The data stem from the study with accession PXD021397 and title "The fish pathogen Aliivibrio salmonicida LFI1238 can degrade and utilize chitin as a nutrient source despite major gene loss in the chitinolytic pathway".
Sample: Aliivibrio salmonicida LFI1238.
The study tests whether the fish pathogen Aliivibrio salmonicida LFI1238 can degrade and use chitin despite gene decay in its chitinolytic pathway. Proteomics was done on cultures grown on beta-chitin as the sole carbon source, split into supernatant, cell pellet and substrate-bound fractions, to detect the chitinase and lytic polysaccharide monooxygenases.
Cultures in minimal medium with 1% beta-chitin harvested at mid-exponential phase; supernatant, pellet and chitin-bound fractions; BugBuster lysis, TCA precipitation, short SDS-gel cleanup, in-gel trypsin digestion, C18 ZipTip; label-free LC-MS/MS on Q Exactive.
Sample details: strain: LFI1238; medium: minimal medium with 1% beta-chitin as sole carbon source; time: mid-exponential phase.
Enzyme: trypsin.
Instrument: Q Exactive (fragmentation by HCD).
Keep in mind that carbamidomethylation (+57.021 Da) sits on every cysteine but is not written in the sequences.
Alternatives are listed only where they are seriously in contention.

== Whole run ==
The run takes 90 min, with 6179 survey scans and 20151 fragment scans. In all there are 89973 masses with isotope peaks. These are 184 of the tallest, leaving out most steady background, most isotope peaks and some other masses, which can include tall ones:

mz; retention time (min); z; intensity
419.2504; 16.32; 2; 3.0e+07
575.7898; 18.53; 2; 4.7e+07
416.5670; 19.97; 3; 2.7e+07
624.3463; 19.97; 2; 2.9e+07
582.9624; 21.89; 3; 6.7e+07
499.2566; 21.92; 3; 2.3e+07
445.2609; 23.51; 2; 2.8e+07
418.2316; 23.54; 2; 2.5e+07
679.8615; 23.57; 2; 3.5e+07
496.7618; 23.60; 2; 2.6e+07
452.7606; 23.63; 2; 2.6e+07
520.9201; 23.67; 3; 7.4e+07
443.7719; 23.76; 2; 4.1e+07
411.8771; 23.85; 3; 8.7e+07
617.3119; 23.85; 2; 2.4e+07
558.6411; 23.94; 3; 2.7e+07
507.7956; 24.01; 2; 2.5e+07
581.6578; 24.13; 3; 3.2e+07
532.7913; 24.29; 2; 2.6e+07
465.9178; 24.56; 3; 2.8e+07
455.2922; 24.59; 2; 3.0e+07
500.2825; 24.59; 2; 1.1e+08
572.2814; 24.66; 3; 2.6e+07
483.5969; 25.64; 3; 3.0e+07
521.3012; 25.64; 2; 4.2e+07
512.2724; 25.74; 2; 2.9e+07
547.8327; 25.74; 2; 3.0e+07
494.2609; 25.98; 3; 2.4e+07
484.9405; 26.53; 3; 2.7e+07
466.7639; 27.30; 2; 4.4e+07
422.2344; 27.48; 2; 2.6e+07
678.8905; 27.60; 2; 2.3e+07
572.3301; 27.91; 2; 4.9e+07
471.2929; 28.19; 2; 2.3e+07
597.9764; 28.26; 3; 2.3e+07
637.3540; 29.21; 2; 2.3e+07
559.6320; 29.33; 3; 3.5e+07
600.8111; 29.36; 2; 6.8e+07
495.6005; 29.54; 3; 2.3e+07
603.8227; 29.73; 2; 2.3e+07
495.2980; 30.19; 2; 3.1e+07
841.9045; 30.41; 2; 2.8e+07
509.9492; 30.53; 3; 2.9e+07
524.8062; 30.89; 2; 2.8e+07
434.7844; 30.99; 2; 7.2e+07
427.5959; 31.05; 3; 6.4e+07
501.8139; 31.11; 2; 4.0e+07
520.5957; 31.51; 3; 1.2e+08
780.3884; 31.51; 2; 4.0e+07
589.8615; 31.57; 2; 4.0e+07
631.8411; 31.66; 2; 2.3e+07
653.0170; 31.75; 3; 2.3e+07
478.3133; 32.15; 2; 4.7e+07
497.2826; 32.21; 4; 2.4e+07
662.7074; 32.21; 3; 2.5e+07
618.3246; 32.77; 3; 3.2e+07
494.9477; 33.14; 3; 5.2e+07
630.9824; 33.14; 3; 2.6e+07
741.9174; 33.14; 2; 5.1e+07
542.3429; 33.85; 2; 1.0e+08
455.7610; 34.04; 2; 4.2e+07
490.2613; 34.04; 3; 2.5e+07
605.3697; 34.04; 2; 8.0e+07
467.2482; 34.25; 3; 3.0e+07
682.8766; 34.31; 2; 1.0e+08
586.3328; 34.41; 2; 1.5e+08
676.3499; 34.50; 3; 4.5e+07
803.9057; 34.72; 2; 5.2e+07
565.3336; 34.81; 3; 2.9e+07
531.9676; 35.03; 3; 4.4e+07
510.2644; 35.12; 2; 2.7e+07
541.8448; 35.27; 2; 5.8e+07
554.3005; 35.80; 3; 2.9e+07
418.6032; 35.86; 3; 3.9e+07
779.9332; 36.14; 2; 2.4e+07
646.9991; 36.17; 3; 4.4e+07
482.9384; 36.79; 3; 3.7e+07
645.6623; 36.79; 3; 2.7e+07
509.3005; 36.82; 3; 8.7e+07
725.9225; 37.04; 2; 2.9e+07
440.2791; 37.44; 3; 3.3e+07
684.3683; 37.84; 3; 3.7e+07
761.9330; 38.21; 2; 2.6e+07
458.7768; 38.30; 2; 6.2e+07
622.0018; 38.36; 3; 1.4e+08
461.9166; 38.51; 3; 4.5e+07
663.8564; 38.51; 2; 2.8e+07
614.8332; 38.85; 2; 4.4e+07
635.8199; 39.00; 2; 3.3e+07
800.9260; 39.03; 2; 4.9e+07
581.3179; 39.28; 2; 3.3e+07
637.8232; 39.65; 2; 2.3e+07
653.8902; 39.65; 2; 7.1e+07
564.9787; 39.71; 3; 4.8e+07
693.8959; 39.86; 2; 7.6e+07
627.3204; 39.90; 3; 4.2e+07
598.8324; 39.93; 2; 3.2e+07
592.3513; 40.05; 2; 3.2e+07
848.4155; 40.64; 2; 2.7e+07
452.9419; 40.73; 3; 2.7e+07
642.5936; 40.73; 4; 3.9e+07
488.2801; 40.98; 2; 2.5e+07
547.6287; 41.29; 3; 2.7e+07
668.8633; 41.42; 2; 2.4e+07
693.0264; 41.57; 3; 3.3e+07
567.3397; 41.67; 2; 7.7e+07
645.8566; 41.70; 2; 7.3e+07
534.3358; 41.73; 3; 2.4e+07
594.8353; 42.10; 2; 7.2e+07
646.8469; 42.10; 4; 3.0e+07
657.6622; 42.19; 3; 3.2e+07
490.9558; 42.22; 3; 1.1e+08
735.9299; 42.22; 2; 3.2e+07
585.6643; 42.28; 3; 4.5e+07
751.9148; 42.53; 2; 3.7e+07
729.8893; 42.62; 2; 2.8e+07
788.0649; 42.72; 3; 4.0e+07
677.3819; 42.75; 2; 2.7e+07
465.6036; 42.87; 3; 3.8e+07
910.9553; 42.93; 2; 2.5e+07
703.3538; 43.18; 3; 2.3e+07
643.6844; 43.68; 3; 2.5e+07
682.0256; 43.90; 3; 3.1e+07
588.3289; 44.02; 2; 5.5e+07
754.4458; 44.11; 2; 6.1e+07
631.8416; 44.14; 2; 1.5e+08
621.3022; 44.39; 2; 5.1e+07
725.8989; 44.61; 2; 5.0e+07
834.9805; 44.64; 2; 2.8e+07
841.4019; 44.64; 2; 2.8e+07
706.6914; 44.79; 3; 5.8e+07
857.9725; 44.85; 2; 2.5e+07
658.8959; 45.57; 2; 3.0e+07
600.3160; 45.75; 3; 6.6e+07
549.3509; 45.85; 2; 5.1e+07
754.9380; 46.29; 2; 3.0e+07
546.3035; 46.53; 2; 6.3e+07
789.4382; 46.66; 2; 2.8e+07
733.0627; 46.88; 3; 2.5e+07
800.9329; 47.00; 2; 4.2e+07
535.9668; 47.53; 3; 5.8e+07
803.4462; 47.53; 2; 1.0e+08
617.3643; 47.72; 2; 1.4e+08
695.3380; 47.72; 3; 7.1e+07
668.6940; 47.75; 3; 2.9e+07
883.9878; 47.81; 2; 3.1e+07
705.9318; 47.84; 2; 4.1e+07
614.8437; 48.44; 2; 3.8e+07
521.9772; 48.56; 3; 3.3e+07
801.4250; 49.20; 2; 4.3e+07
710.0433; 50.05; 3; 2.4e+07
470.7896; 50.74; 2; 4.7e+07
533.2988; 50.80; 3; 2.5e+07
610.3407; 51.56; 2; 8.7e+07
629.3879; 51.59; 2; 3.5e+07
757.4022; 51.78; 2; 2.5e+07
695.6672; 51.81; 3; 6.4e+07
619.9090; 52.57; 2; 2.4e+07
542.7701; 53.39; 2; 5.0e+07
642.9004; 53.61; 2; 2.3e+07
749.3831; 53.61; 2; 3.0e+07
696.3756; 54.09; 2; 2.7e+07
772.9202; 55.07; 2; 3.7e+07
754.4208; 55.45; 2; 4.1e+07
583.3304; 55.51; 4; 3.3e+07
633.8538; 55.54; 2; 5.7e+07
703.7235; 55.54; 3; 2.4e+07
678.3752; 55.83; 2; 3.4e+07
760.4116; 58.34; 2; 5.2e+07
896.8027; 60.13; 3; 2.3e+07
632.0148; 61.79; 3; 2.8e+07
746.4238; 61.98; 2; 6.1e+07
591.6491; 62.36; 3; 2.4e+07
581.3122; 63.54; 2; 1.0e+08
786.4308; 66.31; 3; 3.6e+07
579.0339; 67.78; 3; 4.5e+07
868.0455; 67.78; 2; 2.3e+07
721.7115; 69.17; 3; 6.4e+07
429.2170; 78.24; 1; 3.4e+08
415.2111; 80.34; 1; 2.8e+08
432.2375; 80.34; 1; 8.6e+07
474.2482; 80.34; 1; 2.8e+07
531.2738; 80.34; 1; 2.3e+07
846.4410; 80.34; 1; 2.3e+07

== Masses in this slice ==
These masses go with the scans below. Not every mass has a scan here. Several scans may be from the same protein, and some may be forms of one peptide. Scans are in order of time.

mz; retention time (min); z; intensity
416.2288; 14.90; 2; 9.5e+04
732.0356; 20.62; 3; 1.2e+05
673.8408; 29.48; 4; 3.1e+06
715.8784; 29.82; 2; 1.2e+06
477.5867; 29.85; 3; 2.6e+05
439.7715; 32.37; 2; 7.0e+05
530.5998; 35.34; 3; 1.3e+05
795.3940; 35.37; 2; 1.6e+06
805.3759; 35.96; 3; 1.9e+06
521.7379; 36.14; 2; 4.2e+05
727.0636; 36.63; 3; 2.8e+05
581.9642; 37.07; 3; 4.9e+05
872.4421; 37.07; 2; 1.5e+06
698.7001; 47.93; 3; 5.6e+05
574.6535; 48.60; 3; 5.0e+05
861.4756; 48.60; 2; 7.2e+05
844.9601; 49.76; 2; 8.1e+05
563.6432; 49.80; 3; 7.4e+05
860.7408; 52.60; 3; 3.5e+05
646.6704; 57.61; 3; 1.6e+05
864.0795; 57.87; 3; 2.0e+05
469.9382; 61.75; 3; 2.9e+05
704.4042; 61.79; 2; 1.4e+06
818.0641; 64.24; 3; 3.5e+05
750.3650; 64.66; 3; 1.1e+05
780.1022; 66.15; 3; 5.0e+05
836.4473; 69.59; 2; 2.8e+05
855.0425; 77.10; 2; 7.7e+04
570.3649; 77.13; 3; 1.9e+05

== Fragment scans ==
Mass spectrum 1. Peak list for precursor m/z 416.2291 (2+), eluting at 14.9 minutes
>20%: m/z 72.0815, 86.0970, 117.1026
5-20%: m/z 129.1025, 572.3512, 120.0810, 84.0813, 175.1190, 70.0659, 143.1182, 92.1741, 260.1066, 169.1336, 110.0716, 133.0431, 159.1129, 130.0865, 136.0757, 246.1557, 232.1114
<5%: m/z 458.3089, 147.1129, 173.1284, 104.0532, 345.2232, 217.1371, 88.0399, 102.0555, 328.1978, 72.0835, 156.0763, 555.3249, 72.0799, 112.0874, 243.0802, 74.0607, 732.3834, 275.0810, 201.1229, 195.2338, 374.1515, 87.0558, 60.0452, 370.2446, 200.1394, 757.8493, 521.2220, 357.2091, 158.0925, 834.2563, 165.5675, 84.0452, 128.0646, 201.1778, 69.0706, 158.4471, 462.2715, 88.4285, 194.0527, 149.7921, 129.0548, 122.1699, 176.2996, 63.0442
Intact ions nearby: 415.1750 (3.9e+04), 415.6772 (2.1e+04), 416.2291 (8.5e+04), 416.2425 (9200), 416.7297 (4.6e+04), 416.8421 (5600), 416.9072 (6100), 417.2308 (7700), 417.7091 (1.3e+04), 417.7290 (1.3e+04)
Identified fragments:
175.1190 → y1 +R
246.1557 → y2 +A
345.2232 → y3 +V
458.3089 → y4 +L
572.3512 → y5 +N
732.3834 → y6 +C
260.1066 → b2 +VC
374.1515 → b3 +N
158.0925 → y1-17
328.1978 → y3-17
555.3249 → y5-17
232.1114 → a2
275.0810 → internal CN
72.0815 → Imm-V
86.0970 → Imm-L/I
87.0558 → Imm-N
112.0874 → Imm-R-17
133.0431 → Imm-C(cam)
Candidates, best first:
  VCNLVAR: confident, 99%
Source protein: RNA polymerase sigma factor (rpoE, B6EKN5)

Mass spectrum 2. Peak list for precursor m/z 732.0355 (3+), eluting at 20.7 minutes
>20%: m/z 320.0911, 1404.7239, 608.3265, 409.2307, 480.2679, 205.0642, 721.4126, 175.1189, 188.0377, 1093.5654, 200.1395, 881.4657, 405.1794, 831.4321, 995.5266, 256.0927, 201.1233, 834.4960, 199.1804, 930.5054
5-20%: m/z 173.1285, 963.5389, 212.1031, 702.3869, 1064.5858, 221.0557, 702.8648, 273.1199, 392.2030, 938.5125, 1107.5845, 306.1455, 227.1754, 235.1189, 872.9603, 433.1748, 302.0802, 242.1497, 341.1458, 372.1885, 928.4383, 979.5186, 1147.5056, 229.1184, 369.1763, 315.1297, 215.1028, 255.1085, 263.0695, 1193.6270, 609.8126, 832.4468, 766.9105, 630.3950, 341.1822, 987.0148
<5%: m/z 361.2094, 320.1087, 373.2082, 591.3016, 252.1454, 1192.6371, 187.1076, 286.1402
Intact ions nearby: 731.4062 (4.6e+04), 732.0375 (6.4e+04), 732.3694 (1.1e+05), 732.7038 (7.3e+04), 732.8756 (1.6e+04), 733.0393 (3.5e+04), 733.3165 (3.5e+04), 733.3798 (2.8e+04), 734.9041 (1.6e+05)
Identified fragments:
175.1189 → y1 +R
409.2307 → y3 +PH
480.2679 → y4 +A
608.3265 → y5 +Q
721.4126 → y6 +L
361.2094 → y6^2+
834.4960 → y7 +L
963.5389 → y8 +E
1064.5858 → y9 +T
1193.6270 → y10 +E
1404.7239 → y12 +PN
702.8648 → y12^2+
766.9105 → y13^2+ +K
881.4657 → y16^2+ +GTA
995.5266 → y18^2+ +DI
205.0642 → b2 +GM[+15.9949]
320.0911 → b3 +D
433.1748 → b4 +I
392.2030 → y3-17
591.3016 → y5-17
872.9603 → y16-17^2+
987.0148 → y18-17^2+
256.0927 → b3-64
302.0802 → b3-18
369.1763 → b4-64
405.1794 → a4
199.1804 → internal LL-28
200.1395 → internal AK
201.1233 → internal DI-28
212.1031 → internal PN
227.1754 → internal LL
229.1184 → internal DI
235.1189 → internal PH
242.1497 → internal LQ
263.0695 → internal M[+15.9949]D
286.1402 → internal DIG
341.1458 → internal PNE
Candidates, best first:
  GM[+15.9949]DIGTAKPNETELLQAPHR: confident, 99%
Source protein: tRNA dimethylallyltransferase (miaA, B6EMQ8)
Probably mixed in: GSQVYVEGQLQTR (2+), giving b3 273.1199, b4 372.1885, y6 702.3869, y7 831.4321, y8 930.5054, y9 1093.5654, y10 1192.6371

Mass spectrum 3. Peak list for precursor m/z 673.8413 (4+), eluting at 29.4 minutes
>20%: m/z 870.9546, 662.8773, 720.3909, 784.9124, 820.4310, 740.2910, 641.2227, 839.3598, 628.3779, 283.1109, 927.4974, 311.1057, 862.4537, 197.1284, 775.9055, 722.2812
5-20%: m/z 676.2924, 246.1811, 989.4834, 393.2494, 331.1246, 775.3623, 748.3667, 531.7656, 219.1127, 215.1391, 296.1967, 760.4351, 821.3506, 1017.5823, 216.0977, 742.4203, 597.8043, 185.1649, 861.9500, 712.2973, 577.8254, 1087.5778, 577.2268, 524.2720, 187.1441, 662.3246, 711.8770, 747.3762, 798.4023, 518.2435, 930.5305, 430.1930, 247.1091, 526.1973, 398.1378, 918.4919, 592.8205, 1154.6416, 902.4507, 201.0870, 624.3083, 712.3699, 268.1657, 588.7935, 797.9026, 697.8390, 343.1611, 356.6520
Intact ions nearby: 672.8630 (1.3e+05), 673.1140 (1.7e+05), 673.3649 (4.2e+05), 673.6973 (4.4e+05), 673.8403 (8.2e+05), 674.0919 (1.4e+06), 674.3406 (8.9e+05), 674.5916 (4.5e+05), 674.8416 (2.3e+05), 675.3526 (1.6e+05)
Identified fragments: none made
Candidates, best first: not identified

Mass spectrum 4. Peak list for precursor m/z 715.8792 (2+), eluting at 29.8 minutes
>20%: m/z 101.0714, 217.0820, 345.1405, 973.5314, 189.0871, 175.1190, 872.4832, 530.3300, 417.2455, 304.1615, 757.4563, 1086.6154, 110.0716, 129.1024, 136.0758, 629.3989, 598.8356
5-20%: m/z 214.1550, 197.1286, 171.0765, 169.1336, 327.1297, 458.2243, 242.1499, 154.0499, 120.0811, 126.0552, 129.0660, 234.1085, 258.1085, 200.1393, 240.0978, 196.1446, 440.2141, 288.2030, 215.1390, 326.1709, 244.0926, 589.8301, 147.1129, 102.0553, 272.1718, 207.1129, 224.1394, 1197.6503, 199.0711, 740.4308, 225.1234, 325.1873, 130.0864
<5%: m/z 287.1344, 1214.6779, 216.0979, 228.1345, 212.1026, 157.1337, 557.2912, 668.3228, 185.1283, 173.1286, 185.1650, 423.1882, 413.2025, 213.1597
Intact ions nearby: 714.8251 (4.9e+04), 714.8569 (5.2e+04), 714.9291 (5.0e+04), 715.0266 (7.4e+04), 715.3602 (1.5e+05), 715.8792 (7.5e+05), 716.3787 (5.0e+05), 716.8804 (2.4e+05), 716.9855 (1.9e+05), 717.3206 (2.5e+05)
Identified fragments:
175.1190 → y1 +R
304.1615 → y2 +E
417.2455 → y3 +I
530.3300 → y4 +L
629.3989 → y5 +V
757.4563 → y6 +Q
872.4832 → y7 +D
973.5314 → y8 +T
1086.6154 → y9 +L
1214.6779 → y10 +Q
217.0820 → b2 +SE
345.1405 → b3 +Q
458.2243 → b4 +L
287.1344 → y2-17
740.4308 → y6-17
1197.6503 → y10-17
598.8356 → y10-18^2+
199.0711 → b2-18
327.1297 → b3-18
440.2141 → b4-18
189.0871 → a2
185.1650 → internal VL-28
197.1286 → internal LT-18
200.1393 → internal QV-28
213.1597 → internal VL
214.1550 → internal QL-28
215.1390 → internal LT
216.0979 → internal DQ-28
228.1345 → internal QV
240.0978 → internal EQ-18
242.1499 → internal QL
244.0926 → internal DQ
258.1085 → internal EQ
101.0714 → Imm-Q
102.0553 → Imm-E
Candidates, best first:
  SEQLTDQVLIER: confident, 99%
Source protein: RNA polymerase sigma factor (rpoE, B6EKN5)

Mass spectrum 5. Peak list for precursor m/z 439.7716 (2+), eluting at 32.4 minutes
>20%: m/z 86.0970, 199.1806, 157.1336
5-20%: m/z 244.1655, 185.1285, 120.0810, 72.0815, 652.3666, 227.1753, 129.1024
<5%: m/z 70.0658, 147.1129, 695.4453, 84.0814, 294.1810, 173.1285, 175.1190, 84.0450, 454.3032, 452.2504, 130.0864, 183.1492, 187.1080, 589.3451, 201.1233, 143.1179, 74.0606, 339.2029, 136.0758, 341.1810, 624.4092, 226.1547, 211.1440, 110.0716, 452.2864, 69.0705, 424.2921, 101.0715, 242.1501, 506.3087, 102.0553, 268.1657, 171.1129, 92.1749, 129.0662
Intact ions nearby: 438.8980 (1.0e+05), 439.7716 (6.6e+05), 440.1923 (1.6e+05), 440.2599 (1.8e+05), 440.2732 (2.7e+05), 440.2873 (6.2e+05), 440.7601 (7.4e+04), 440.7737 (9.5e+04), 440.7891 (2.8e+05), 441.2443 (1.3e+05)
Identified fragments:
147.1129 → y1 +K
294.1810 → y2 +F
452.2504 → y4 +GT
652.3666 → y6 +SL
227.1753 → b2 +LI
129.1024 → y1-18
130.0864 → y1-17
199.1806 → a2
143.1179 → internal LG-28
171.1129 → internal LG
173.1285 → internal IS-28
201.1233 → internal IS
74.0606 → Imm-T
84.0814 → Imm-K-17
86.0970 → Imm-L/I
120.0810 → Imm-F
Candidates, best first:
  LISLGTFK: confident, 98%
Source protein: HIT domain-containing protein (VSAL_I2174, B6EII9)

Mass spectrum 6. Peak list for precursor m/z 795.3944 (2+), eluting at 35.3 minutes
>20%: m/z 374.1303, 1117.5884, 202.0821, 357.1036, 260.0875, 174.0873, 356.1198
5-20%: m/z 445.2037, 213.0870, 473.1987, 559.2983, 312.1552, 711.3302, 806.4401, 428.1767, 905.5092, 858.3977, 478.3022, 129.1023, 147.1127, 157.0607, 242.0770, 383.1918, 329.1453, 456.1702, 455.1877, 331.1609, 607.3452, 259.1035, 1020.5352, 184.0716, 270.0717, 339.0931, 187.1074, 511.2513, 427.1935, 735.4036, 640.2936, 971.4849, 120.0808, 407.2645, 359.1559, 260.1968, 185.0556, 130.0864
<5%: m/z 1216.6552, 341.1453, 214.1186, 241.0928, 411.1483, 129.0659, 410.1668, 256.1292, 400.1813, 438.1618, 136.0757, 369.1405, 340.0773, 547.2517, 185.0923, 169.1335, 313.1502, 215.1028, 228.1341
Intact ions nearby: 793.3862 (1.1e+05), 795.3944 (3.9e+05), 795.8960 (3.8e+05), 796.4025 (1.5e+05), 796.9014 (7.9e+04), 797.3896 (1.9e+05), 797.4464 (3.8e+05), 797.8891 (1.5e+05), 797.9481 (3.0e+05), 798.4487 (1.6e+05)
Identified fragments:
147.1127 → y1 +K
260.1968 → y2 +I
407.2645 → y3 +F
478.3022 → y4 +A
607.3452 → y5 +E
735.4036 → y6 +Q
806.4401 → y7 +A
905.5092 → y8 +V
1020.5352 → y9 +D
1117.5884 → y10 +P
559.2983 → y10^2+
1216.6552 → y11 +V
202.0821 → b2 +NS
259.1035 → b3 +G
374.1303 → b4 +D
473.1987 → b5 +V
129.1023 → y1-18
130.0864 → y1-17
184.0716 → b2-18
185.0556 → b2-17
241.0928 → b3-18
242.0770 → b3-17
356.1198 → b4-18
357.1036 → b4-17
455.1877 → b5-18
456.1702 → b5-17
174.0873 → a2
445.2037 → a5
185.0923 → internal PD-28
187.1074 → internal DV-28
213.0870 → internal PD
215.1028 → internal DV
260.0875 → internal SGD
312.1552 → internal DVP
329.1453 → internal AQE
359.1559 → internal SGDV
383.1918 → internal PDVA
400.1813 → internal AQEA
511.2513 → internal PDVAQ
640.2936 → internal PDVAQE
120.0808 → Imm-F
Candidates, best first:
  NSGDVPDVAQEAFIK: confident, 99%
Source protein: RNA polymerase sigma factor (rpoE, B6EKN5)

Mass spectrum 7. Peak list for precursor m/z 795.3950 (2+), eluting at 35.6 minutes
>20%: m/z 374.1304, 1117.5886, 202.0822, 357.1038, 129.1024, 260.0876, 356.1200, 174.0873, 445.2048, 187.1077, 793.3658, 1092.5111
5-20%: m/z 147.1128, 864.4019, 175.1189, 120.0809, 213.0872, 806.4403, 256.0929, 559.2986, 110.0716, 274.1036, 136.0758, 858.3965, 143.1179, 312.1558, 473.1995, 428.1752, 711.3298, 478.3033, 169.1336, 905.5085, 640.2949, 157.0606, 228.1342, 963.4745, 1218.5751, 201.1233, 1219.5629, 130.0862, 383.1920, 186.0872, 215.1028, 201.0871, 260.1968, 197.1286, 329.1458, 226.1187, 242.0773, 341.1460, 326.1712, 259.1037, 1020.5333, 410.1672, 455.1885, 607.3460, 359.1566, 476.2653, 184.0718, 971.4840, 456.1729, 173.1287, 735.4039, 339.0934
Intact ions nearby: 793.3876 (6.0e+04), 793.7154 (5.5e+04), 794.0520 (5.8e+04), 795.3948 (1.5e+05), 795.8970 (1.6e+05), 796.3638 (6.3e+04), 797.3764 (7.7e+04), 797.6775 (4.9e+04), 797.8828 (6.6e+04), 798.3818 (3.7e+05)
The same precursor as scan 6 and at about the same time. The peaks in common include that scan's y4, y5, y6, y7, y8, y9, y10 and y10^2+.
Identified fragments:
147.1128 → y1 +K
260.1968 → y2 +I
478.3033 → y4 +AF
607.3460 → y5 +E
735.4039 → y6 +Q
806.4403 → y7 +A
905.5085 → y8 +V
1020.5333 → y9 +D
1117.5886 → y10 +P
559.2986 → y10^2+
202.0822 → b2 +NS
259.1037 → b3 +G
374.1304 → b4 +D
473.1995 → b5 +V
129.1024 → y1-18
130.0862 → y1-17
184.0718 → b2-18
242.0773 → b3-17
356.1200 → b4-18
357.1038 → b4-17
455.1885 → b5-18
456.1729 → b5-17
174.0873 → a2
445.2048 → a5
169.1336 → internal VP-28
187.1077 → internal DV-28
197.1286 → internal VP
201.0871 → internal EA
213.0872 → internal PD
215.1028 → internal DV
260.0876 → internal SGD
312.1558 → internal DVP
329.1458 → internal AQE
359.1566 → internal SGDV
383.1920 → internal PDVA
640.2949 → internal PDVAQE
120.0809 → Imm-F
Candidates, best first:
  NSGDVPDVAQEAFIK: confident, 99%
Source protein: RNA polymerase sigma factor (rpoE, B6EKN5)

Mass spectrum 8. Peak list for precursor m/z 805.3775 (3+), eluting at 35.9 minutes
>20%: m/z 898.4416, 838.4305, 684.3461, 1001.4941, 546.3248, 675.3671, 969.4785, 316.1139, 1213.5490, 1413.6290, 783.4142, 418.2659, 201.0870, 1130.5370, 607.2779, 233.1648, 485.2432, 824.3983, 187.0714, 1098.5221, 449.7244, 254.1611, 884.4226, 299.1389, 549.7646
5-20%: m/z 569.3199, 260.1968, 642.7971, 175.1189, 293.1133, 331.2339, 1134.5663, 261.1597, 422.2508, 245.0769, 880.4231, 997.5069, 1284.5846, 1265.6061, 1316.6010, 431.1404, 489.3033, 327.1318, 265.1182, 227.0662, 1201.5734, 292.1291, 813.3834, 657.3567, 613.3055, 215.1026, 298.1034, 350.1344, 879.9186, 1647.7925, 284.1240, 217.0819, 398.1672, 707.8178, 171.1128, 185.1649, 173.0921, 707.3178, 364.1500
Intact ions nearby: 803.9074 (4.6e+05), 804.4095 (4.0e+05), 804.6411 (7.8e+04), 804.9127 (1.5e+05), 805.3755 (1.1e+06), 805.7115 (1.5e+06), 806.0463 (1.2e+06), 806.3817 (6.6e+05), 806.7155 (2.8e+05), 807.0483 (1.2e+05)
Identified fragments:
260.1968 → y2 +LK
331.2339 → y3 +A
418.2659 → y4 +S
489.3033 → y5 +A
546.3248 → y6 +G
675.3671 → y7 +E
838.4305 → y8 +Y
1001.4941 → y9 +Y
1130.5370 → y10 +E
1201.5734 → y11 +A
1316.6010 → y12 +D
254.1611 → b2 +RP
422.2508 → b4 +PA
569.3199 → b5 +F
684.3461 → b6 +D
783.4142 → b7 +V
898.4416 → b8 +D
449.7244 → b8^2+
969.4785 → b9 +A
485.2432 → b9^2+
1098.5221 → b10 +E
549.7646 → b10^2+
1213.5490 → b11 +D
607.2779 → b11^2+
1284.5846 → b12 +A
642.7971 → b12^2+
1413.6290 → b13 +E
707.3178 → b13^2+
657.3567 → y7-18
880.4231 → b8-18
173.0921 → internal AE-28
187.0714 → internal DA
201.0870 → internal AE
215.1026 → internal DV
217.0819 → internal ED-28
227.0662 → internal ED-18
245.0769 → internal ED
265.1182 → internal EY-28
293.1133 → internal EY
298.1034 → internal DAE-18
299.1389 → internal YY-28
316.1139 → internal DAE
327.1318 → internal YY
350.1344 → internal YEG
364.1500 → internal AEY
431.1404 → internal DAED
707.8178 → b13^2+ 13C
Candidates, best first:
  RPPAFDVDAEDAEYYEGASALK: confident, 99%
Source protein: RNA polymerase sigma factor (rpoE, B6EKN5)

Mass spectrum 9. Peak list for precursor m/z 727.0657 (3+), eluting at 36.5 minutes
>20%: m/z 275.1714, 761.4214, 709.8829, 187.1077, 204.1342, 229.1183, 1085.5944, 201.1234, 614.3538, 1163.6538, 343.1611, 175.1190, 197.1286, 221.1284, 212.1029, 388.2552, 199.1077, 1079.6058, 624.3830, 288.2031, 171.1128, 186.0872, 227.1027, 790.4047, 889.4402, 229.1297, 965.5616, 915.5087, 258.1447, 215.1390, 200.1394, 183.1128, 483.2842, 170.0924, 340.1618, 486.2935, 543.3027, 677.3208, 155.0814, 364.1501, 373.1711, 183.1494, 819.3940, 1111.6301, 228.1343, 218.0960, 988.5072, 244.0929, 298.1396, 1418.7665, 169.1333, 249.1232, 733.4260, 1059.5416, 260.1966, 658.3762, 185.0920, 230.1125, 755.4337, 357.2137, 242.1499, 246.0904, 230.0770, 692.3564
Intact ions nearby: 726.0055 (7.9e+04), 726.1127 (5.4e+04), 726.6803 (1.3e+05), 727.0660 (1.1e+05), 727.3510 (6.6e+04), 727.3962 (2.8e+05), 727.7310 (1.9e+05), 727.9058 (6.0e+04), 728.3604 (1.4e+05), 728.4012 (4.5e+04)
Identified fragments: none made
Candidates, best first: no confident match

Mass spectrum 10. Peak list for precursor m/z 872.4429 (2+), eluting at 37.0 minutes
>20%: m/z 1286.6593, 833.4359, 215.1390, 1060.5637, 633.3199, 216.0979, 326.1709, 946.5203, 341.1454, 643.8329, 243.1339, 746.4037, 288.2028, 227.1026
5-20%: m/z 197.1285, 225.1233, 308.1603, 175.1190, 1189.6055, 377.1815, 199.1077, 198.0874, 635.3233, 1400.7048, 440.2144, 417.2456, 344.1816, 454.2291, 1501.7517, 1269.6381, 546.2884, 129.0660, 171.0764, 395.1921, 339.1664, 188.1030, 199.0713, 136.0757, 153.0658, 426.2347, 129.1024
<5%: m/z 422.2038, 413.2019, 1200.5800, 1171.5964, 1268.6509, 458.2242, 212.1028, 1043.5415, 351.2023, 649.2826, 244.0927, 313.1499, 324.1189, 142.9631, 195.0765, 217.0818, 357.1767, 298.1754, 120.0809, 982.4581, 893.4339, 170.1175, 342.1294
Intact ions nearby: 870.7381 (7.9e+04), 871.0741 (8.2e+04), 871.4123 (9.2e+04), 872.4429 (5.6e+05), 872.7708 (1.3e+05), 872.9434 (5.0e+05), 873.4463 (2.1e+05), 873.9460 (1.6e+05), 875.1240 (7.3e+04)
Identified fragments:
175.1190 → y1 +R
288.2028 → y2 +L
417.2456 → y3 +E
546.2884 → y4 +E
633.3199 → y5 +S
746.4037 → y6 +L
833.4359 → y7 +S
946.5203 → y8 +L
1060.5637 → y9 +N
1189.6055 → y10 +E
1286.6593 → y11 +P
643.8329 → y11^2+
1400.7048 → y12 +N
1501.7517 → y13 +T
243.1339 → b2 +EI
344.1816 → b3 +T
458.2242 → b4 +N
1043.5415 → y9-17
1171.5964 → y10-18
1268.6509 → y11-18
1269.6381 → y11-17
635.3233 → y11-17^2+
225.1233 → b2-18
326.1709 → b3-18
440.2144 → b4-18
893.4339 → b8-18
215.1390 → a2
188.1030 → internal TN-28
198.0874 → internal TN-18
199.0713 → internal SE-18
199.1077 → internal PE-28
212.1028 → internal NP
216.0979 → internal TN
217.0818 → internal SE
227.1026 → internal PE
244.0927 → internal EN
313.1499 → internal TNP
339.1664 → internal ENL-18
341.1454 → internal NPE
357.1767 → internal ENL
426.2347 → internal ITNP
454.2291 → internal PENL
Candidates, best first:
  EITNPENLSLSEELR: confident, 99%
Source protein: RNA polymerase sigma factor (rpoE, B6EKN5)

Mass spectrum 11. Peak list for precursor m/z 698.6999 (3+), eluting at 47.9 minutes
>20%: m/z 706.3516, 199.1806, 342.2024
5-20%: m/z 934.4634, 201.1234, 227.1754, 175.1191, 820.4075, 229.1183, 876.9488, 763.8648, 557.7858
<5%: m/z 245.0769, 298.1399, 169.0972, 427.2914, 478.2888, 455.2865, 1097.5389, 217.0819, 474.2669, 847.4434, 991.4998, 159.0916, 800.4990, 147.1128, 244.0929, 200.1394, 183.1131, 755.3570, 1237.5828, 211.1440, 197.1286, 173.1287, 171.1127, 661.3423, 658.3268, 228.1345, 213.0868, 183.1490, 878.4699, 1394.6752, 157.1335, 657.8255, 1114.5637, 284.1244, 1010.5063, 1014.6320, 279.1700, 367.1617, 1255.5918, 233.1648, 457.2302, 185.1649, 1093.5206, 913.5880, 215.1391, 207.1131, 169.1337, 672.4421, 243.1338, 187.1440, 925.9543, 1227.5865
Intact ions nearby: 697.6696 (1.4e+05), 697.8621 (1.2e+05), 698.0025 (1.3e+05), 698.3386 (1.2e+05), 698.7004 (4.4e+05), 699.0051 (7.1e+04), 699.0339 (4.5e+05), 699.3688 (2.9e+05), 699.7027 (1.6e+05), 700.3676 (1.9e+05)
Identified fragments:
175.1191 → y1 +R
478.2888 → y3 +FR
1114.5637 → y9
557.7858 → y9^2+
657.8255 → y11^2+ +AE
706.3516 → y12^2+ +P
763.8648 → y13^2+ +D
820.4075 → y14^2+ +L
876.9488 → y15^2+ +I
934.4634 → y16^2+ +D
227.1754 → b2 +LI
342.2024 → b3 +D
455.2865 → b4 +I
661.3423 → y5-17
847.4434 → y7-17
1010.5063 → y8-17
1097.5389 → y9-17
1394.6752 → y12-17
755.3570 → y13-17^2+
925.9543 → y16-17^2+
199.1806 → a2
427.2914 → a4
169.0972 → internal PA
171.1127 → internal VA
201.1234 → internal ID-28
213.0868 → internal DP
217.0819 → internal ES
229.1183 → internal ID
284.1244 → internal DPA
298.1399 → internal PAE
457.2302 → internal DILD
658.3268 → y11^2+ 13C
Candidates, best first:
  LIDILDPAESYSVAEFRR: confident, 99%
Source protein: tRNA dimethylallyltransferase (miaA, B6EMQ8)

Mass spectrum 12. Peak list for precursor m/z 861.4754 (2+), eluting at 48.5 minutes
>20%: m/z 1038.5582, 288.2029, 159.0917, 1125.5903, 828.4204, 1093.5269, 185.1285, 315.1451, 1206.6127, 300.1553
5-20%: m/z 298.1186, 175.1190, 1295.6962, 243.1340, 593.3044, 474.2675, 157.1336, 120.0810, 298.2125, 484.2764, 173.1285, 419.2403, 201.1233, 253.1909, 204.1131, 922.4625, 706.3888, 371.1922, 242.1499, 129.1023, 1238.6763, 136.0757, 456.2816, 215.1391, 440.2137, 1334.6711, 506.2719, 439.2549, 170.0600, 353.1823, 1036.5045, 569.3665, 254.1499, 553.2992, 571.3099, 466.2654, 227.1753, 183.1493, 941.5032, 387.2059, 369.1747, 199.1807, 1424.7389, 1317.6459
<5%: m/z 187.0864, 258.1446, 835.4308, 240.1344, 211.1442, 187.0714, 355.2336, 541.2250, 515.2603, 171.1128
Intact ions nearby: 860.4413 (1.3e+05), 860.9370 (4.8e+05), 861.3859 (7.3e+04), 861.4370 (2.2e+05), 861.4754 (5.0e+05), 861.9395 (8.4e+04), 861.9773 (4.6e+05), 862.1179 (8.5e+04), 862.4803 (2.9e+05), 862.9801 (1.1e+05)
Identified fragments:
175.1190 → y1 +R
288.2029 → y2 +I
474.2675 → y4 +AD
828.4204 → y8
941.5032 → y9 +L
1038.5582 → y10 +P
1125.5903 → y11 +S
1238.6763 → y12 +L
1295.6962 → y13 +G
1424.7389 → y14 +E
185.1285 → b2 +AL
298.2125 → b3 +L
484.2764 → b5 +EG
466.2654 → b5-18
157.1336 → a2
456.2816 → a5
171.1128 → internal GL
173.1285 → internal LS-28
183.1493 → internal PL-28
187.0714 → internal EG
199.1807 → internal LL-28
201.1233 → internal LS
211.1442 → internal PL
215.1391 → internal LE-28
227.1753 → internal LL
240.1344 → internal PAA
243.1340 → internal LE
258.1446 → internal GLS
300.1553 → internal LEG
541.2250 → internal PAADAD
Candidates, best first:
  ALLEGLSPLPAADADIR: confident, 99%
Source protein: tRNA dimethylallyltransferase (miaA, B6EMQ8)

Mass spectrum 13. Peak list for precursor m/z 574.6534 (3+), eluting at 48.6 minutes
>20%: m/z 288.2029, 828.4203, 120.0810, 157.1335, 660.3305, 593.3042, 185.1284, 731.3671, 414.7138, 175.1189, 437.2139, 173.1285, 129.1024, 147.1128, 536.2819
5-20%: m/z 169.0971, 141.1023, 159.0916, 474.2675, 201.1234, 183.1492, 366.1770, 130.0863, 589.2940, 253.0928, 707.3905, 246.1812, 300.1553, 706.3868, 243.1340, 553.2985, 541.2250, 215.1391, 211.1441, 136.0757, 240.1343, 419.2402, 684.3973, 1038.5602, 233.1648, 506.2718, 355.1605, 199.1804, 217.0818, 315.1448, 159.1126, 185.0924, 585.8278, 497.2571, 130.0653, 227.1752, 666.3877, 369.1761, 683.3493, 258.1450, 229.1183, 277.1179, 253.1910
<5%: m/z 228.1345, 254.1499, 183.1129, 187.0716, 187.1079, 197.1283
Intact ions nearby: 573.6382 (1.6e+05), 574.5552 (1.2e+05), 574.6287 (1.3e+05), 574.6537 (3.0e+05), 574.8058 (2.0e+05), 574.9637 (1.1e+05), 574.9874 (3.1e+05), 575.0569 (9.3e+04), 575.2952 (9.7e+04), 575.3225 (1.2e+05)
Same neutral mass as scan 12, in a different charge state and at about the same time. Shared peaks include scan 12's b2, y1, y2, y4, y8 and y10.
Identified fragments:
175.1189 → y1 +R
288.2029 → y2 +I
474.2675 → y4 +AD
589.2940 → y5 +D
660.3305 → y6 +A
731.3671 → y7 +A
828.4203 → y8 +P
414.7138 → y8^2+
1038.5602 → y10 +PL
185.1284 → b2 +AL
684.3973 → b7
666.3877 → b7-18
157.1335 → a2
240.1343 → internal PAA
258.1450 → internal GLS
300.1553 → internal LEG
355.1605 → internal PAAD
541.2250 → internal PAADAD
Candidates, best first:
  ALLEGLSPLPAADADIR: confident, 99%
Source protein: tRNA dimethylallyltransferase (miaA, B6EMQ8)
Probably mixed in: DHLAVFEEALENIRPSVEVK (4+), giving y1 147.1128, y2 246.1812, b2 253.0928, b3 366.1770, b4 437.2139, b5 536.2819, b6 683.3493

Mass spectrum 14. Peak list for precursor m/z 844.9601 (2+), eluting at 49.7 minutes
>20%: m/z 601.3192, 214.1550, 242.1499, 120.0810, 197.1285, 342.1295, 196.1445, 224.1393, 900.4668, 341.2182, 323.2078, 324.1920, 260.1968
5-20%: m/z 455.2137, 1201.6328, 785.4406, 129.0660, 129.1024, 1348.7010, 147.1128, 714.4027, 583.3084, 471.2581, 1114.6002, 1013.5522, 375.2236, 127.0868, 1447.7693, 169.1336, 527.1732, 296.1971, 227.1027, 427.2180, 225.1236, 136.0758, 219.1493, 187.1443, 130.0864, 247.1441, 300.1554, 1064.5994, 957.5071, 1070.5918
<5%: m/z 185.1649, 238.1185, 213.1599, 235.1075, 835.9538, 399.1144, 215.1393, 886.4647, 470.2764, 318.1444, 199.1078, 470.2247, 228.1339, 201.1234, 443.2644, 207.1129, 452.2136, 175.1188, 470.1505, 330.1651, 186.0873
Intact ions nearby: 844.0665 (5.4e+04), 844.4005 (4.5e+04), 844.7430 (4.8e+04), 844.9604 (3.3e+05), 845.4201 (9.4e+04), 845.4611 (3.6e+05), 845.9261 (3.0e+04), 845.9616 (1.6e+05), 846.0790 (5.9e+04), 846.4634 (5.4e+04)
Identified fragments:
147.1128 → y1 +K
260.1968 → y2 +L
375.2236 → y3 +D
601.3192 → y5 +PE
714.4027 → y6 +L
785.4406 → y7 +A
900.4668 → y8 +D
1013.5522 → y9 +I
1114.6002 → y10 +T
1201.6328 → y11 +S
1348.7010 → y12 +F
1447.7693 → y13 +V
242.1499 → b2 +QI
341.2182 → b3 +V
129.1024 → y1-18
130.0864 → y1-17
583.3084 → y5-18
224.1393 → b2-18
225.1236 → b2-17
323.2078 → b3-18
324.1920 → b3-17
470.2764 → b4-18
471.2581 → b4-17
886.4647 → b8-18
957.5071 → b9-18
1070.5918 → b10-18
214.1550 → a2
835.9538 → prec-18^2+
185.1649 → internal IV-28
187.1443 → internal TI-28
197.1285 → internal TI-18
199.1078 → internal PE-28
207.1129 → internal FS-28
213.1599 → internal IV
215.1393 → internal TI
219.1493 → internal VF-28
227.1027 → internal PE
235.1075 → internal FS
247.1441 → internal VF
300.1554 → internal IDA
330.1651 → internal TID
342.1295 → internal PED
455.2137 → internal LPED
120.0810 → Imm-F
Candidates, best first:
  QIVFSTIDALPEDLK: confident, 99%
Source protein: RNA polymerase sigma factor (rpoE, B6EKN5)

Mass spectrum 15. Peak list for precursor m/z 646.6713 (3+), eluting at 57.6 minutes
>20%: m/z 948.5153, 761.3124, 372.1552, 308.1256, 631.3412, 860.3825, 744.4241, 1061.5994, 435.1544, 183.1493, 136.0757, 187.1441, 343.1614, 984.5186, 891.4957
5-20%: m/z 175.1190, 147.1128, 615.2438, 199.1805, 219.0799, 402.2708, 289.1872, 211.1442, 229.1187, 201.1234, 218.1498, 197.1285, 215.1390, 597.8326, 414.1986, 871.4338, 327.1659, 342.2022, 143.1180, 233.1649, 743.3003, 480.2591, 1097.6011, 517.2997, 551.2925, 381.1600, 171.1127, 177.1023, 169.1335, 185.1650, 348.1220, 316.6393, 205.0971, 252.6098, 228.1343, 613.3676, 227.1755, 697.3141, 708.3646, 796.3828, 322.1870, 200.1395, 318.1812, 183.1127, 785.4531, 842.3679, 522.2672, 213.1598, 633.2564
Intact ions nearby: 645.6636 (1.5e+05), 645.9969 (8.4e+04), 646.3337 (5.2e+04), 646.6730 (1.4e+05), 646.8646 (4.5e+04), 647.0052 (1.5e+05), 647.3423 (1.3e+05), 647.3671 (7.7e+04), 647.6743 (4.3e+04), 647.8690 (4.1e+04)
Relative to scan 11, this peptide measures about 156.09 Da lighter. Recurring here: scan 11's b2, b3 and y1.
Identified fragments:
175.1190 → y1 +R
322.1870 → y2 +F
522.2672 → y4 +AE
708.3646 → y6 +SV
871.4338 → y7 +Y
227.1755 → b2 +LI
342.2022 → b3 +D
199.1805 → a2
136.0757 → Imm-Y
Candidates, best first:
  LIDILDPAESYSVAEFR: fairly confident, 90%
Source protein: tRNA dimethylallyltransferase (miaA, B6EMQ8)

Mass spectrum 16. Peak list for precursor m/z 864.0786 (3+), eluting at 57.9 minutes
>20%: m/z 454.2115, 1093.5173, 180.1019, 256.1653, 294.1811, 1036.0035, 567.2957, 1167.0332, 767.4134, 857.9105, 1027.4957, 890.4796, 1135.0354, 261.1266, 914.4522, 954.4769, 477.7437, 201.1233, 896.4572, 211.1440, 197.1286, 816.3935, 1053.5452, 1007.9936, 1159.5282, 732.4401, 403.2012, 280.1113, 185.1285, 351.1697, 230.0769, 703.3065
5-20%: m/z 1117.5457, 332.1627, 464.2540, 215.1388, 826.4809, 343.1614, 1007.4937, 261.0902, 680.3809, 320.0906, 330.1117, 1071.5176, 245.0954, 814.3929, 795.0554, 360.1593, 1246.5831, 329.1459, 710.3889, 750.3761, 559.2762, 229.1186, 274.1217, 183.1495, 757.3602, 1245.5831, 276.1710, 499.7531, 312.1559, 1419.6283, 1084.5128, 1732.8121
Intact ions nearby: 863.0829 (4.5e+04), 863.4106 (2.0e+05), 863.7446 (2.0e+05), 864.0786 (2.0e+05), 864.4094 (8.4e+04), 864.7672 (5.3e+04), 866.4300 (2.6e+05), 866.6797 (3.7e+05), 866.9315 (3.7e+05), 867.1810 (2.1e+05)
Identified fragments: none made
Candidates, best first: no confident match

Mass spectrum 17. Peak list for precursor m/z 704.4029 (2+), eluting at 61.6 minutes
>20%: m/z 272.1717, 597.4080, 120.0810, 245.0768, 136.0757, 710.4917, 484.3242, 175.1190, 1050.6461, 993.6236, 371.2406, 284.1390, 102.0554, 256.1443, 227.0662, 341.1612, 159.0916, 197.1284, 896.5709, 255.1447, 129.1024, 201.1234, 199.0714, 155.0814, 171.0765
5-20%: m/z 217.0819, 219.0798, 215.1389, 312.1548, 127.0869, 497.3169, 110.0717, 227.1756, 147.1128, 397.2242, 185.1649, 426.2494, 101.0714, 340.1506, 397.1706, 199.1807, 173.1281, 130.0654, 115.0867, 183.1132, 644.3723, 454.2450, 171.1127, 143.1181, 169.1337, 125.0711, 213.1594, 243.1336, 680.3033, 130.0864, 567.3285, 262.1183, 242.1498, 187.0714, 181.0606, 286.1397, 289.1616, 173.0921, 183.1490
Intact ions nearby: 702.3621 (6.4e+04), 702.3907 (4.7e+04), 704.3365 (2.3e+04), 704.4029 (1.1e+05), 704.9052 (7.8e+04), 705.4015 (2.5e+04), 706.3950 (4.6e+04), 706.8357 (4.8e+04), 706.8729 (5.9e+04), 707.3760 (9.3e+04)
Identified fragments:
175.1190 → y1 +R
272.1717 → y2 +P
371.2406 → y3 +V
484.3242 → y4 +L
597.4080 → y5 +I
710.4917 → y6 +L
896.5709 → y7 +W
993.6236 → y8 +P
497.3169 → y8^2+
1050.6461 → y9 +G
245.0768 → b2 +ED
255.1447 → y2-17
227.0662 → b2-18
340.1506 → b3-18
397.1706 → b4-18
680.3033 → b6-18
102.0554 → a1
217.0819 → a2
127.0869 → internal GP-28
143.1181 → internal IG-28
155.0814 → internal GP
169.1337 → internal VP-28
171.1127 → internal IG
185.1649 → internal LV-28
197.1284 → internal VP
199.1807 → internal LI-28
213.1594 → internal LV
227.1756 → internal LI
256.1443 → internal PW-28
284.1390 → internal PW
286.1397 → internal DIG
341.1612 → internal GPW
397.2242 → internal PWL
454.2450 → internal IGPW
159.0916 → Imm-W
Candidates, best first:
  EDIGPWLILVPR: confident, 99%
Source protein: HIT domain-containing protein (VSAL_I2174, B6EII9)

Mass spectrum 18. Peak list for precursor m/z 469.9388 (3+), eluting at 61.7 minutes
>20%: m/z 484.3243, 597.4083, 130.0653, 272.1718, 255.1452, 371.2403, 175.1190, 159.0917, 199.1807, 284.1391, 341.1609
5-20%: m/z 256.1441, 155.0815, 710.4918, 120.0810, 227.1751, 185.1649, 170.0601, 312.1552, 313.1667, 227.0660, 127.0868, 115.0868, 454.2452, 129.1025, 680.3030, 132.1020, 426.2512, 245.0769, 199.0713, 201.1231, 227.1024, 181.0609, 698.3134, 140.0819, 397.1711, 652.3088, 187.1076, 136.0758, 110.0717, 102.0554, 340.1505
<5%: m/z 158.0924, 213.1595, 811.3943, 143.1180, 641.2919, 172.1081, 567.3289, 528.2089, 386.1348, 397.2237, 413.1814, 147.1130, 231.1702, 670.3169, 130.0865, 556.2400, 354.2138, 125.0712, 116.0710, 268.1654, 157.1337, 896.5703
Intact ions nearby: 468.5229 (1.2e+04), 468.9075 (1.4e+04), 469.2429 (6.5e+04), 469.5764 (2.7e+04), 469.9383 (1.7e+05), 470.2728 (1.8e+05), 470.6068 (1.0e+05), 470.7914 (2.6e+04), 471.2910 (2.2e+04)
Same neutral mass as scan 17, at another charge and at about the same time. Recurring here: that scan's b2, y1, y2, y3, y4, y5, y6 and y7.
Identified fragments:
175.1190 → y1 +R
272.1718 → y2 +P
371.2403 → y3 +V
484.3243 → y4 +L
597.4083 → y5 +I
710.4918 → y6 +L
896.5703 → y7 +W
245.0769 → b2 +ED
698.3134 → b6
811.3943 → b7 +L
158.0924 → y1-17
255.1452 → y2-17
354.2138 → y3-17
227.0660 → b2-18
340.1505 → b3-18
397.1711 → b4-18
680.3030 → b6-18
102.0554 → a1
670.3169 → a6
127.0868 → internal GP-28
155.0815 → internal GP
185.1649 → internal LV-28
199.1807 → internal LI-28
213.1595 → internal LV
227.1751 → internal LI
256.1441 → internal PW-28
268.1654 → internal IGP
284.1391 → internal PW
341.1609 → internal GPW
397.2237 → internal PWL
454.2452 → internal IGPW
159.0917 → Imm-W
Candidates, best first:
  EDIGPWLILVPR: confident, 99%
Source protein: HIT domain-containing protein (VSAL_I2174, B6EII9)

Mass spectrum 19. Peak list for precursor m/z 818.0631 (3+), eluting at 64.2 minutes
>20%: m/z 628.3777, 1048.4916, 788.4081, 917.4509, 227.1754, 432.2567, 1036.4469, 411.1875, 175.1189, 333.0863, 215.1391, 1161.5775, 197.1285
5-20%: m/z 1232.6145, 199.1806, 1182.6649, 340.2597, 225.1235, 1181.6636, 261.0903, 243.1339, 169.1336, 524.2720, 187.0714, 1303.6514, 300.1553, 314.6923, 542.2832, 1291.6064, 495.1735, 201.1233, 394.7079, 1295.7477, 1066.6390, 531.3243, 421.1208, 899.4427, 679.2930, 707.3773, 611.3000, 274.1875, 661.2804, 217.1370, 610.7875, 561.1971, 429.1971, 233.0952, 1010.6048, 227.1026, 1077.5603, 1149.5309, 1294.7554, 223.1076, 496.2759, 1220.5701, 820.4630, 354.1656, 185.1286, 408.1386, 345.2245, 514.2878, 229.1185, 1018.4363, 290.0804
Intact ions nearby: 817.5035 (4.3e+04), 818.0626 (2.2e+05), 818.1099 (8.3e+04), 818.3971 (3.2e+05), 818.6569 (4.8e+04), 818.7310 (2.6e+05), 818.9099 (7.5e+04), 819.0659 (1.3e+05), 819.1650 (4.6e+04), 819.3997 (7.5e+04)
Identified fragments:
175.1189 → y1 +R
274.1875 → y2 +V
432.2567 → y4 +GT
531.3243 → y5 +V
628.3777 → y6 +P
314.6923 → y6^2+
788.4081 → y7 +C
394.7079 → y7^2+
917.4509 → y8 +E
1048.4916 → y9 +M
1161.5775 → y10 +I
1232.6145 → y11 +A
1303.6514 → y12 +A
243.1339 → b2 +EL
429.1971 → b4 +EG
542.2832 → b5 +L
1036.4469 → b9
1149.5309 → b10 +I
1220.5701 → b11 +A
1291.6064 → b12 +A
899.4427 → y8-18
225.1235 → b2-18
354.1656 → b3-18
411.1875 → b4-18
524.2720 → b5-18
611.3000 → b6-18
1018.4363 → b9-18
215.1391 → a2
514.2878 → a5
169.1336 → internal PV-28
185.1286 → internal IA
187.0714 → internal EG
197.1285 → internal PV
201.1233 → internal LS
229.1185 → internal DI
233.0952 → internal ME-28
261.0903 → internal ME
290.0804 → internal EC
300.1553 → internal LEG
408.1386 → internal YED
421.1208 → internal MEC
495.1735 → internal SYED
Candidates, best first:
  ELEGLSYEDIAAIMECPVGTVR: confident, 99%
Source protein: RNA polymerase sigma factor (rpoE, B6EKN5)
Probably mixed in: CGDIDPAIIFHLHDALGYSVEQINTMLTK (4+), giving b3 333.0863, b5 561.1971, y6 707.3773, y7 820.4630, y9 1077.5603

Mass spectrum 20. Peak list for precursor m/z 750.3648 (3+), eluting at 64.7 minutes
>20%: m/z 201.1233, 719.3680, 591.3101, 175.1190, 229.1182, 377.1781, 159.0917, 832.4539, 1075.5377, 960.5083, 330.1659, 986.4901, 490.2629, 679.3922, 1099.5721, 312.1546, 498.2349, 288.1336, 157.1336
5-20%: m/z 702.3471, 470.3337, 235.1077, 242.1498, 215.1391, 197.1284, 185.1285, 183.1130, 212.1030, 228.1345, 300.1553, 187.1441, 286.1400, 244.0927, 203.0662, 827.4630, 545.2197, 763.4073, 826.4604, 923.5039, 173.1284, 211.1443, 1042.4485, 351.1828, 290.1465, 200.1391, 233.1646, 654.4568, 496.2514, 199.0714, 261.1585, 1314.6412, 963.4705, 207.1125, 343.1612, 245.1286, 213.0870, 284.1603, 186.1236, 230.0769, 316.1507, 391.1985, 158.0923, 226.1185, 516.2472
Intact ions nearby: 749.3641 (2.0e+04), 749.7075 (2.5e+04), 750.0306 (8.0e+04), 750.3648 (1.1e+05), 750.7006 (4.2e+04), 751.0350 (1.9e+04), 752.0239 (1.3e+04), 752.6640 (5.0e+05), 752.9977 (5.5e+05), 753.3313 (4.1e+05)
Identified fragments:
175.1190 → y1 +R
290.1465 → y2 +D
377.1781 → y3 +S
490.2629 → y4 +I
591.3101 → y5 +T
719.3680 → y6 +Q
832.4539 → y7 +L
960.5083 → y9 +GA
1075.5377 → y10 +D
229.1182 → b2 +DL
330.1659 → b3 +T
516.2472 → b4 +W
158.0923 → y1-17
702.3471 → y6-17
351.1828 → y6-18^2+
312.1546 → b3-18
498.2349 → b4-18
1042.4485 → b9-18
201.1233 → a2
157.1336 → internal AL-28
185.1285 → internal AL
187.1441 → internal LT-28
197.1284 → internal LT-18
200.1391 → internal NI-28
203.0662 → internal DS
215.1391 → internal LT
228.1345 → internal NI
230.0769 → internal DN
242.1498 → internal LQ
244.0927 → internal DGA
286.1400 → internal IDG
288.1336 → internal TW
316.1507 → internal LDS
343.1612 → internal DNI
159.0917 → Imm-W
Candidates, best first:
  DLTWLDSDNIDGALQTISDR at M+1: confident, 99%
Source protein: tRNA dimethylallyltransferase (miaA, B6EMQ8)

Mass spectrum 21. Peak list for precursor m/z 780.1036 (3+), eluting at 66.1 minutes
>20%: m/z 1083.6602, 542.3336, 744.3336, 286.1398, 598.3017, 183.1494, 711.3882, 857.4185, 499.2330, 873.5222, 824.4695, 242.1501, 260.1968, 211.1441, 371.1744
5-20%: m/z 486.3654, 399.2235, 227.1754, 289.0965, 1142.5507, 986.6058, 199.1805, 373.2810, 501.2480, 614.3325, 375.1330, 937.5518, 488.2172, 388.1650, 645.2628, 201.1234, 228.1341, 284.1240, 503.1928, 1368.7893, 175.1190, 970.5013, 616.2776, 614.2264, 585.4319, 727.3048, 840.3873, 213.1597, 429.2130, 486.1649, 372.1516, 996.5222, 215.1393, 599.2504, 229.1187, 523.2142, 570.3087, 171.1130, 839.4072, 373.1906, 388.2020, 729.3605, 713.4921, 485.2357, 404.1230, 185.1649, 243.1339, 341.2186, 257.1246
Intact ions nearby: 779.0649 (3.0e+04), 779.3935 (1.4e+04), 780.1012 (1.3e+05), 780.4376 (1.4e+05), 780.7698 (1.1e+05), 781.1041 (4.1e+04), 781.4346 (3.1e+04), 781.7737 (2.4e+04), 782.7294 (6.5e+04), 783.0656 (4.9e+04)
Identified fragments:
260.1968 → y2 +IK
373.2810 → y3 +L
486.3654 → y4 +L
585.4319 → y5 +V
713.4921 → y6 +Q
873.5222 → y7 +C
986.6058 → y8 +L
1083.6602 → y9 +P
542.3336 → y9^2+
1368.7893 → y12 +GDL
242.1501 → b2 +LQ
485.2357 → b4 +QD
645.2628 → b5 +C
744.3336 → b6 +V
857.4185 → b7 +L
970.5013 → b8 +L
1142.5507 → b10 +GD
727.3048 → b6-17
839.4072 → b7-18
840.3873 → b7-17
171.1130 → internal LG
183.1494 → internal LP-28
185.1649 → internal VL-28
199.1805 → internal LL-28
201.1234 → internal DL-28
211.1441 → internal LP
213.1597 → internal VL
227.1754 → internal LL
228.1341 → internal QV
229.1187 → internal DL
257.1246 → internal QQ
286.1398 → internal LGD
289.0965 → internal CQ
341.2186 → internal QVL
371.1744 → internal PLC
372.1516 → internal QQD
373.1906 → internal CVL
375.1330 → internal DCV
388.1650 → internal CQV
399.2235 → internal LLGD
404.1230 → internal QDC
488.2172 → internal DCVL
499.2330 → internal PLCQ
501.2480 → internal LCQV
503.1928 → internal QDCV
598.3017 → internal PLCQV
711.3882 → internal PLCQVL
Candidates, best first:
  LQQDCVLLGDLPLCQVLLIK: confident, 99%
Source protein: HIT domain-containing protein (VSAL_I2174, B6EII9)

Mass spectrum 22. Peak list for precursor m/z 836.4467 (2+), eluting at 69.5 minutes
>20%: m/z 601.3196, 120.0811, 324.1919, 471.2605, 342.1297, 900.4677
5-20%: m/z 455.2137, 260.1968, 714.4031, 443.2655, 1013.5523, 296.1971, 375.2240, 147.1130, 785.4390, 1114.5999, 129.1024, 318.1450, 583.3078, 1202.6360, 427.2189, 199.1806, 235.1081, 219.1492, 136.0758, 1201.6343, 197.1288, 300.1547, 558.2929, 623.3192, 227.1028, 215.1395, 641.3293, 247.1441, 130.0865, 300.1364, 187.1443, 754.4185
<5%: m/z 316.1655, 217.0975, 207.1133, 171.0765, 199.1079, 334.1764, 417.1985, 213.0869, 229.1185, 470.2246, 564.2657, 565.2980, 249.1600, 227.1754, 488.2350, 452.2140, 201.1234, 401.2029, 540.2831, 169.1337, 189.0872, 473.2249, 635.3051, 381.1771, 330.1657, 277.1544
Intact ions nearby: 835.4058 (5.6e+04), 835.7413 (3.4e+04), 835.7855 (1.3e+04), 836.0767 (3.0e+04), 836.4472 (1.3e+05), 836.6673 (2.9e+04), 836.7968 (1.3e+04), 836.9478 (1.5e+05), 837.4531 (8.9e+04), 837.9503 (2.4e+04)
Compared with scan 14, the neutral mass is about 17.03 Da lighter. Shared peaks include that scan's y3, y5, y6, y7, y8, y9, y10 and y11. Shifted by that mass: that scan's b3 to 324.1919.
Identified fragments:
147.1130 → y1 +K
260.1968 → y2 +L
375.2240 → y3 +D
601.3196 → y5 +PE
714.4031 → y6 +L
785.4390 → y7 +A
900.4677 → y8 +D
1013.5523 → y9 +I
1114.5999 → y10 +T
1201.6343 → y11 +S
324.1919 → b3 +[-17.0265]-QIV
471.2605 → b4 +F
558.2929 → b5 +S
129.1024 → y1-18
130.0865 → y1-17
583.3078 → y5-18
207.1133 → b2-18
540.2831 → b5-18
641.3293 → b6-18
754.4185 → b7-18
197.1288 → a2
296.1971 → a3
443.2655 → a4
171.0765 → internal ST-18
187.1443 → internal TI-28
189.0872 → internal ST
199.1079 → internal PE-28
201.1234 → internal ID-28
215.1395 → internal TI
217.0975 → internal FS-18
219.1492 → internal VF-28
227.1028 → internal PE
229.1185 → internal ID
235.1081 → internal FS
247.1441 → internal VF
300.1547 → internal IDA
316.1655 → internal VFS-18
330.1657 → internal TID
334.1764 → internal VFS
342.1297 → internal PED
401.2029 → internal TIDA
417.1985 → internal STID
455.2137 → internal LPED
120.0811 → Imm-F
1202.6360 → y11 13C
Candidates, best first:
  [-17.0265]-QIVFSTIDALPEDLK: confident, 99%
Source protein: RNA polymerase sigma factor (rpoE, B6EKN5)

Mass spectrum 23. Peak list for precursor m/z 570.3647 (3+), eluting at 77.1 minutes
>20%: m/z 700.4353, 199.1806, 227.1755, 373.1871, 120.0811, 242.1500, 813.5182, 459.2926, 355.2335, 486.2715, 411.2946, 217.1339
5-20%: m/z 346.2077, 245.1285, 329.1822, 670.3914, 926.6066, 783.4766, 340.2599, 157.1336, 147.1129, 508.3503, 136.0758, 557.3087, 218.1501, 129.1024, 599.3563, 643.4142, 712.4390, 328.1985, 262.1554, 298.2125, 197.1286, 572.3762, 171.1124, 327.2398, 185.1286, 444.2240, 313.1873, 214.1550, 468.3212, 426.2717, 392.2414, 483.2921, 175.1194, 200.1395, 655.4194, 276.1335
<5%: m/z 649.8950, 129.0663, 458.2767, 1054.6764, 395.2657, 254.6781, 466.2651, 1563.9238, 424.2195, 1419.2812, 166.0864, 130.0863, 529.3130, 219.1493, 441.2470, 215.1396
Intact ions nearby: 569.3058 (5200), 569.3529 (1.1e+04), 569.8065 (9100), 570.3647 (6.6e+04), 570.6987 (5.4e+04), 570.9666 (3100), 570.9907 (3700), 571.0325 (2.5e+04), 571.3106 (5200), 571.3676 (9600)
Identified fragments:
147.1129 → y1 +K
218.1501 → y2 +A
346.2077 → y3 +Q
459.2926 → y4 +L
572.3762 → y5 +I
643.4142 → y6 +A
700.4353 → y7 +G
813.5182 → y8 +I
926.6066 → y9 +I
649.8950 → y12^2+ +PFQ
227.1755 → b2 +LL
340.2599 → b3 +I
411.2946 → b4 +A
508.3503 → b5 +P
655.4194 → b6 +F
783.4766 → b7 +Q
129.1024 → y1-18
130.0863 → y1-17
200.1395 → y2-18
328.1985 → y3-18
329.1822 → y3-17
199.1806 → a2
129.0663 → internal GA
157.1336 → internal IA-28
171.1124 → internal IG
185.1286 → internal IA
214.1550 → internal QI-28
217.1339 → internal PF-28
242.1500 → internal QI
245.1285 → internal PF
276.1335 → internal FQ
298.2125 → internal LIA
313.1873 → internal LQA
355.2335 → internal QII
373.1871 → internal PFQ
395.2657 → internal LIAP
426.2717 → internal AILQ
444.2240 → internal APFQ
486.2715 → internal PFQI
599.3563 → internal PFQII
120.0811 → Imm-F
Candidates, best first:
  LLIAPFQIIGAILQAK: confident, 99%
Source protein: UDP-N-acetylglucosamine--N-acetylmuramyl-(pentapeptide) pyrophosphoryl-undecaprenol N-acetylglucosamine transferase (murG, B6ELH5)

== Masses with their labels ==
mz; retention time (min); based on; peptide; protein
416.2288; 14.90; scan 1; VCNLVAR; rpoE
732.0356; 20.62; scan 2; GM[+15.9949]DIGTAKPNETELLQAPHR; miaA
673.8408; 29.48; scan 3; unlabelled; -
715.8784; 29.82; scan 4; SEQLTDQVLIER; rpoE
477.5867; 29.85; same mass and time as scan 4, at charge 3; SEQLTDQVLIER; rpoE
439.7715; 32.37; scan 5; LISLGTFK; HIT domain-containing protein (B6EII9)
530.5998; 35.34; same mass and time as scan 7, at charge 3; NSGDVPDVAQEAFIK; rpoE
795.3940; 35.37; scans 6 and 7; NSGDVPDVAQEAFIK; rpoE
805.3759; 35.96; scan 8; RPPAFDVDAEDAEYYEGASALK; rpoE
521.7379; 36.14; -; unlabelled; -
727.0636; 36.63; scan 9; unlabelled; -
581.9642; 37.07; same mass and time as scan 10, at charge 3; EITNPENLSLSEELR; rpoE
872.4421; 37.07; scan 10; EITNPENLSLSEELR; rpoE
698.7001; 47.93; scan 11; LIDILDPAESYSVAEFRR; miaA
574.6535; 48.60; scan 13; ALLEGLSPLPAADADIR; miaA
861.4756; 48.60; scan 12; ALLEGLSPLPAADADIR; miaA
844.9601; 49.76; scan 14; QIVFSTIDALPEDLK; rpoE
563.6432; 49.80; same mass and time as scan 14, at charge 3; QIVFSTIDALPEDLK; rpoE
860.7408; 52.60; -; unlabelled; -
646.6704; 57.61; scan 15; LIDILDPAESYSVAEFR; miaA
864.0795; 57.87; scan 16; unlabelled; -
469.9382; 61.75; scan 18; EDIGPWLILVPR; HIT domain-containing protein (B6EII9)
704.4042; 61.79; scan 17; EDIGPWLILVPR; HIT domain-containing protein (B6EII9)
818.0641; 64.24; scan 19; ELEGLSYEDIAAIMECPVGTVR; rpoE
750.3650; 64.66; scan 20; DLTWLDSDNIDGALQTISDR at M+1; miaA
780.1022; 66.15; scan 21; LQQDCVLLGDLPLCQVLLIK; HIT domain-containing protein (B6EII9)
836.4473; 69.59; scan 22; [-17.0265]-QIVFSTIDALPEDLK; rpoE
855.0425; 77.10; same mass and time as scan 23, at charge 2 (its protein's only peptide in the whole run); LLIAPFQIIGAILQAK; murG (rests on one peptide)
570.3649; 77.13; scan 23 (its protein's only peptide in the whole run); LLIAPFQIIGAILQAK; murG (rests on one peptide)

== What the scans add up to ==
- Scans 1, 4, 6, 7, 8, 10, 14, 19 and 22: 7 peptides of RNA polymerase sigma factor (rpoE, B6EKN5). These scans cover residues 2-13, 33-39, 43-57, 93-144 and 151-172 of its 192 residues.
- Scans 2, 11, 12, 13, 15 and 20: 5 peptides of tRNA dimethylallyltransferase (miaA, B6EMQ8). These scans cover residues 45-82, 110-126 and 287-306 of its 313 residues.
- Scans 5, 17, 18 and 21: 3 peptides of HIT domain-containing protein (VSAL_I2174, B6EII9). These scans cover residues 9-40 and 133-140 of its 141 residues.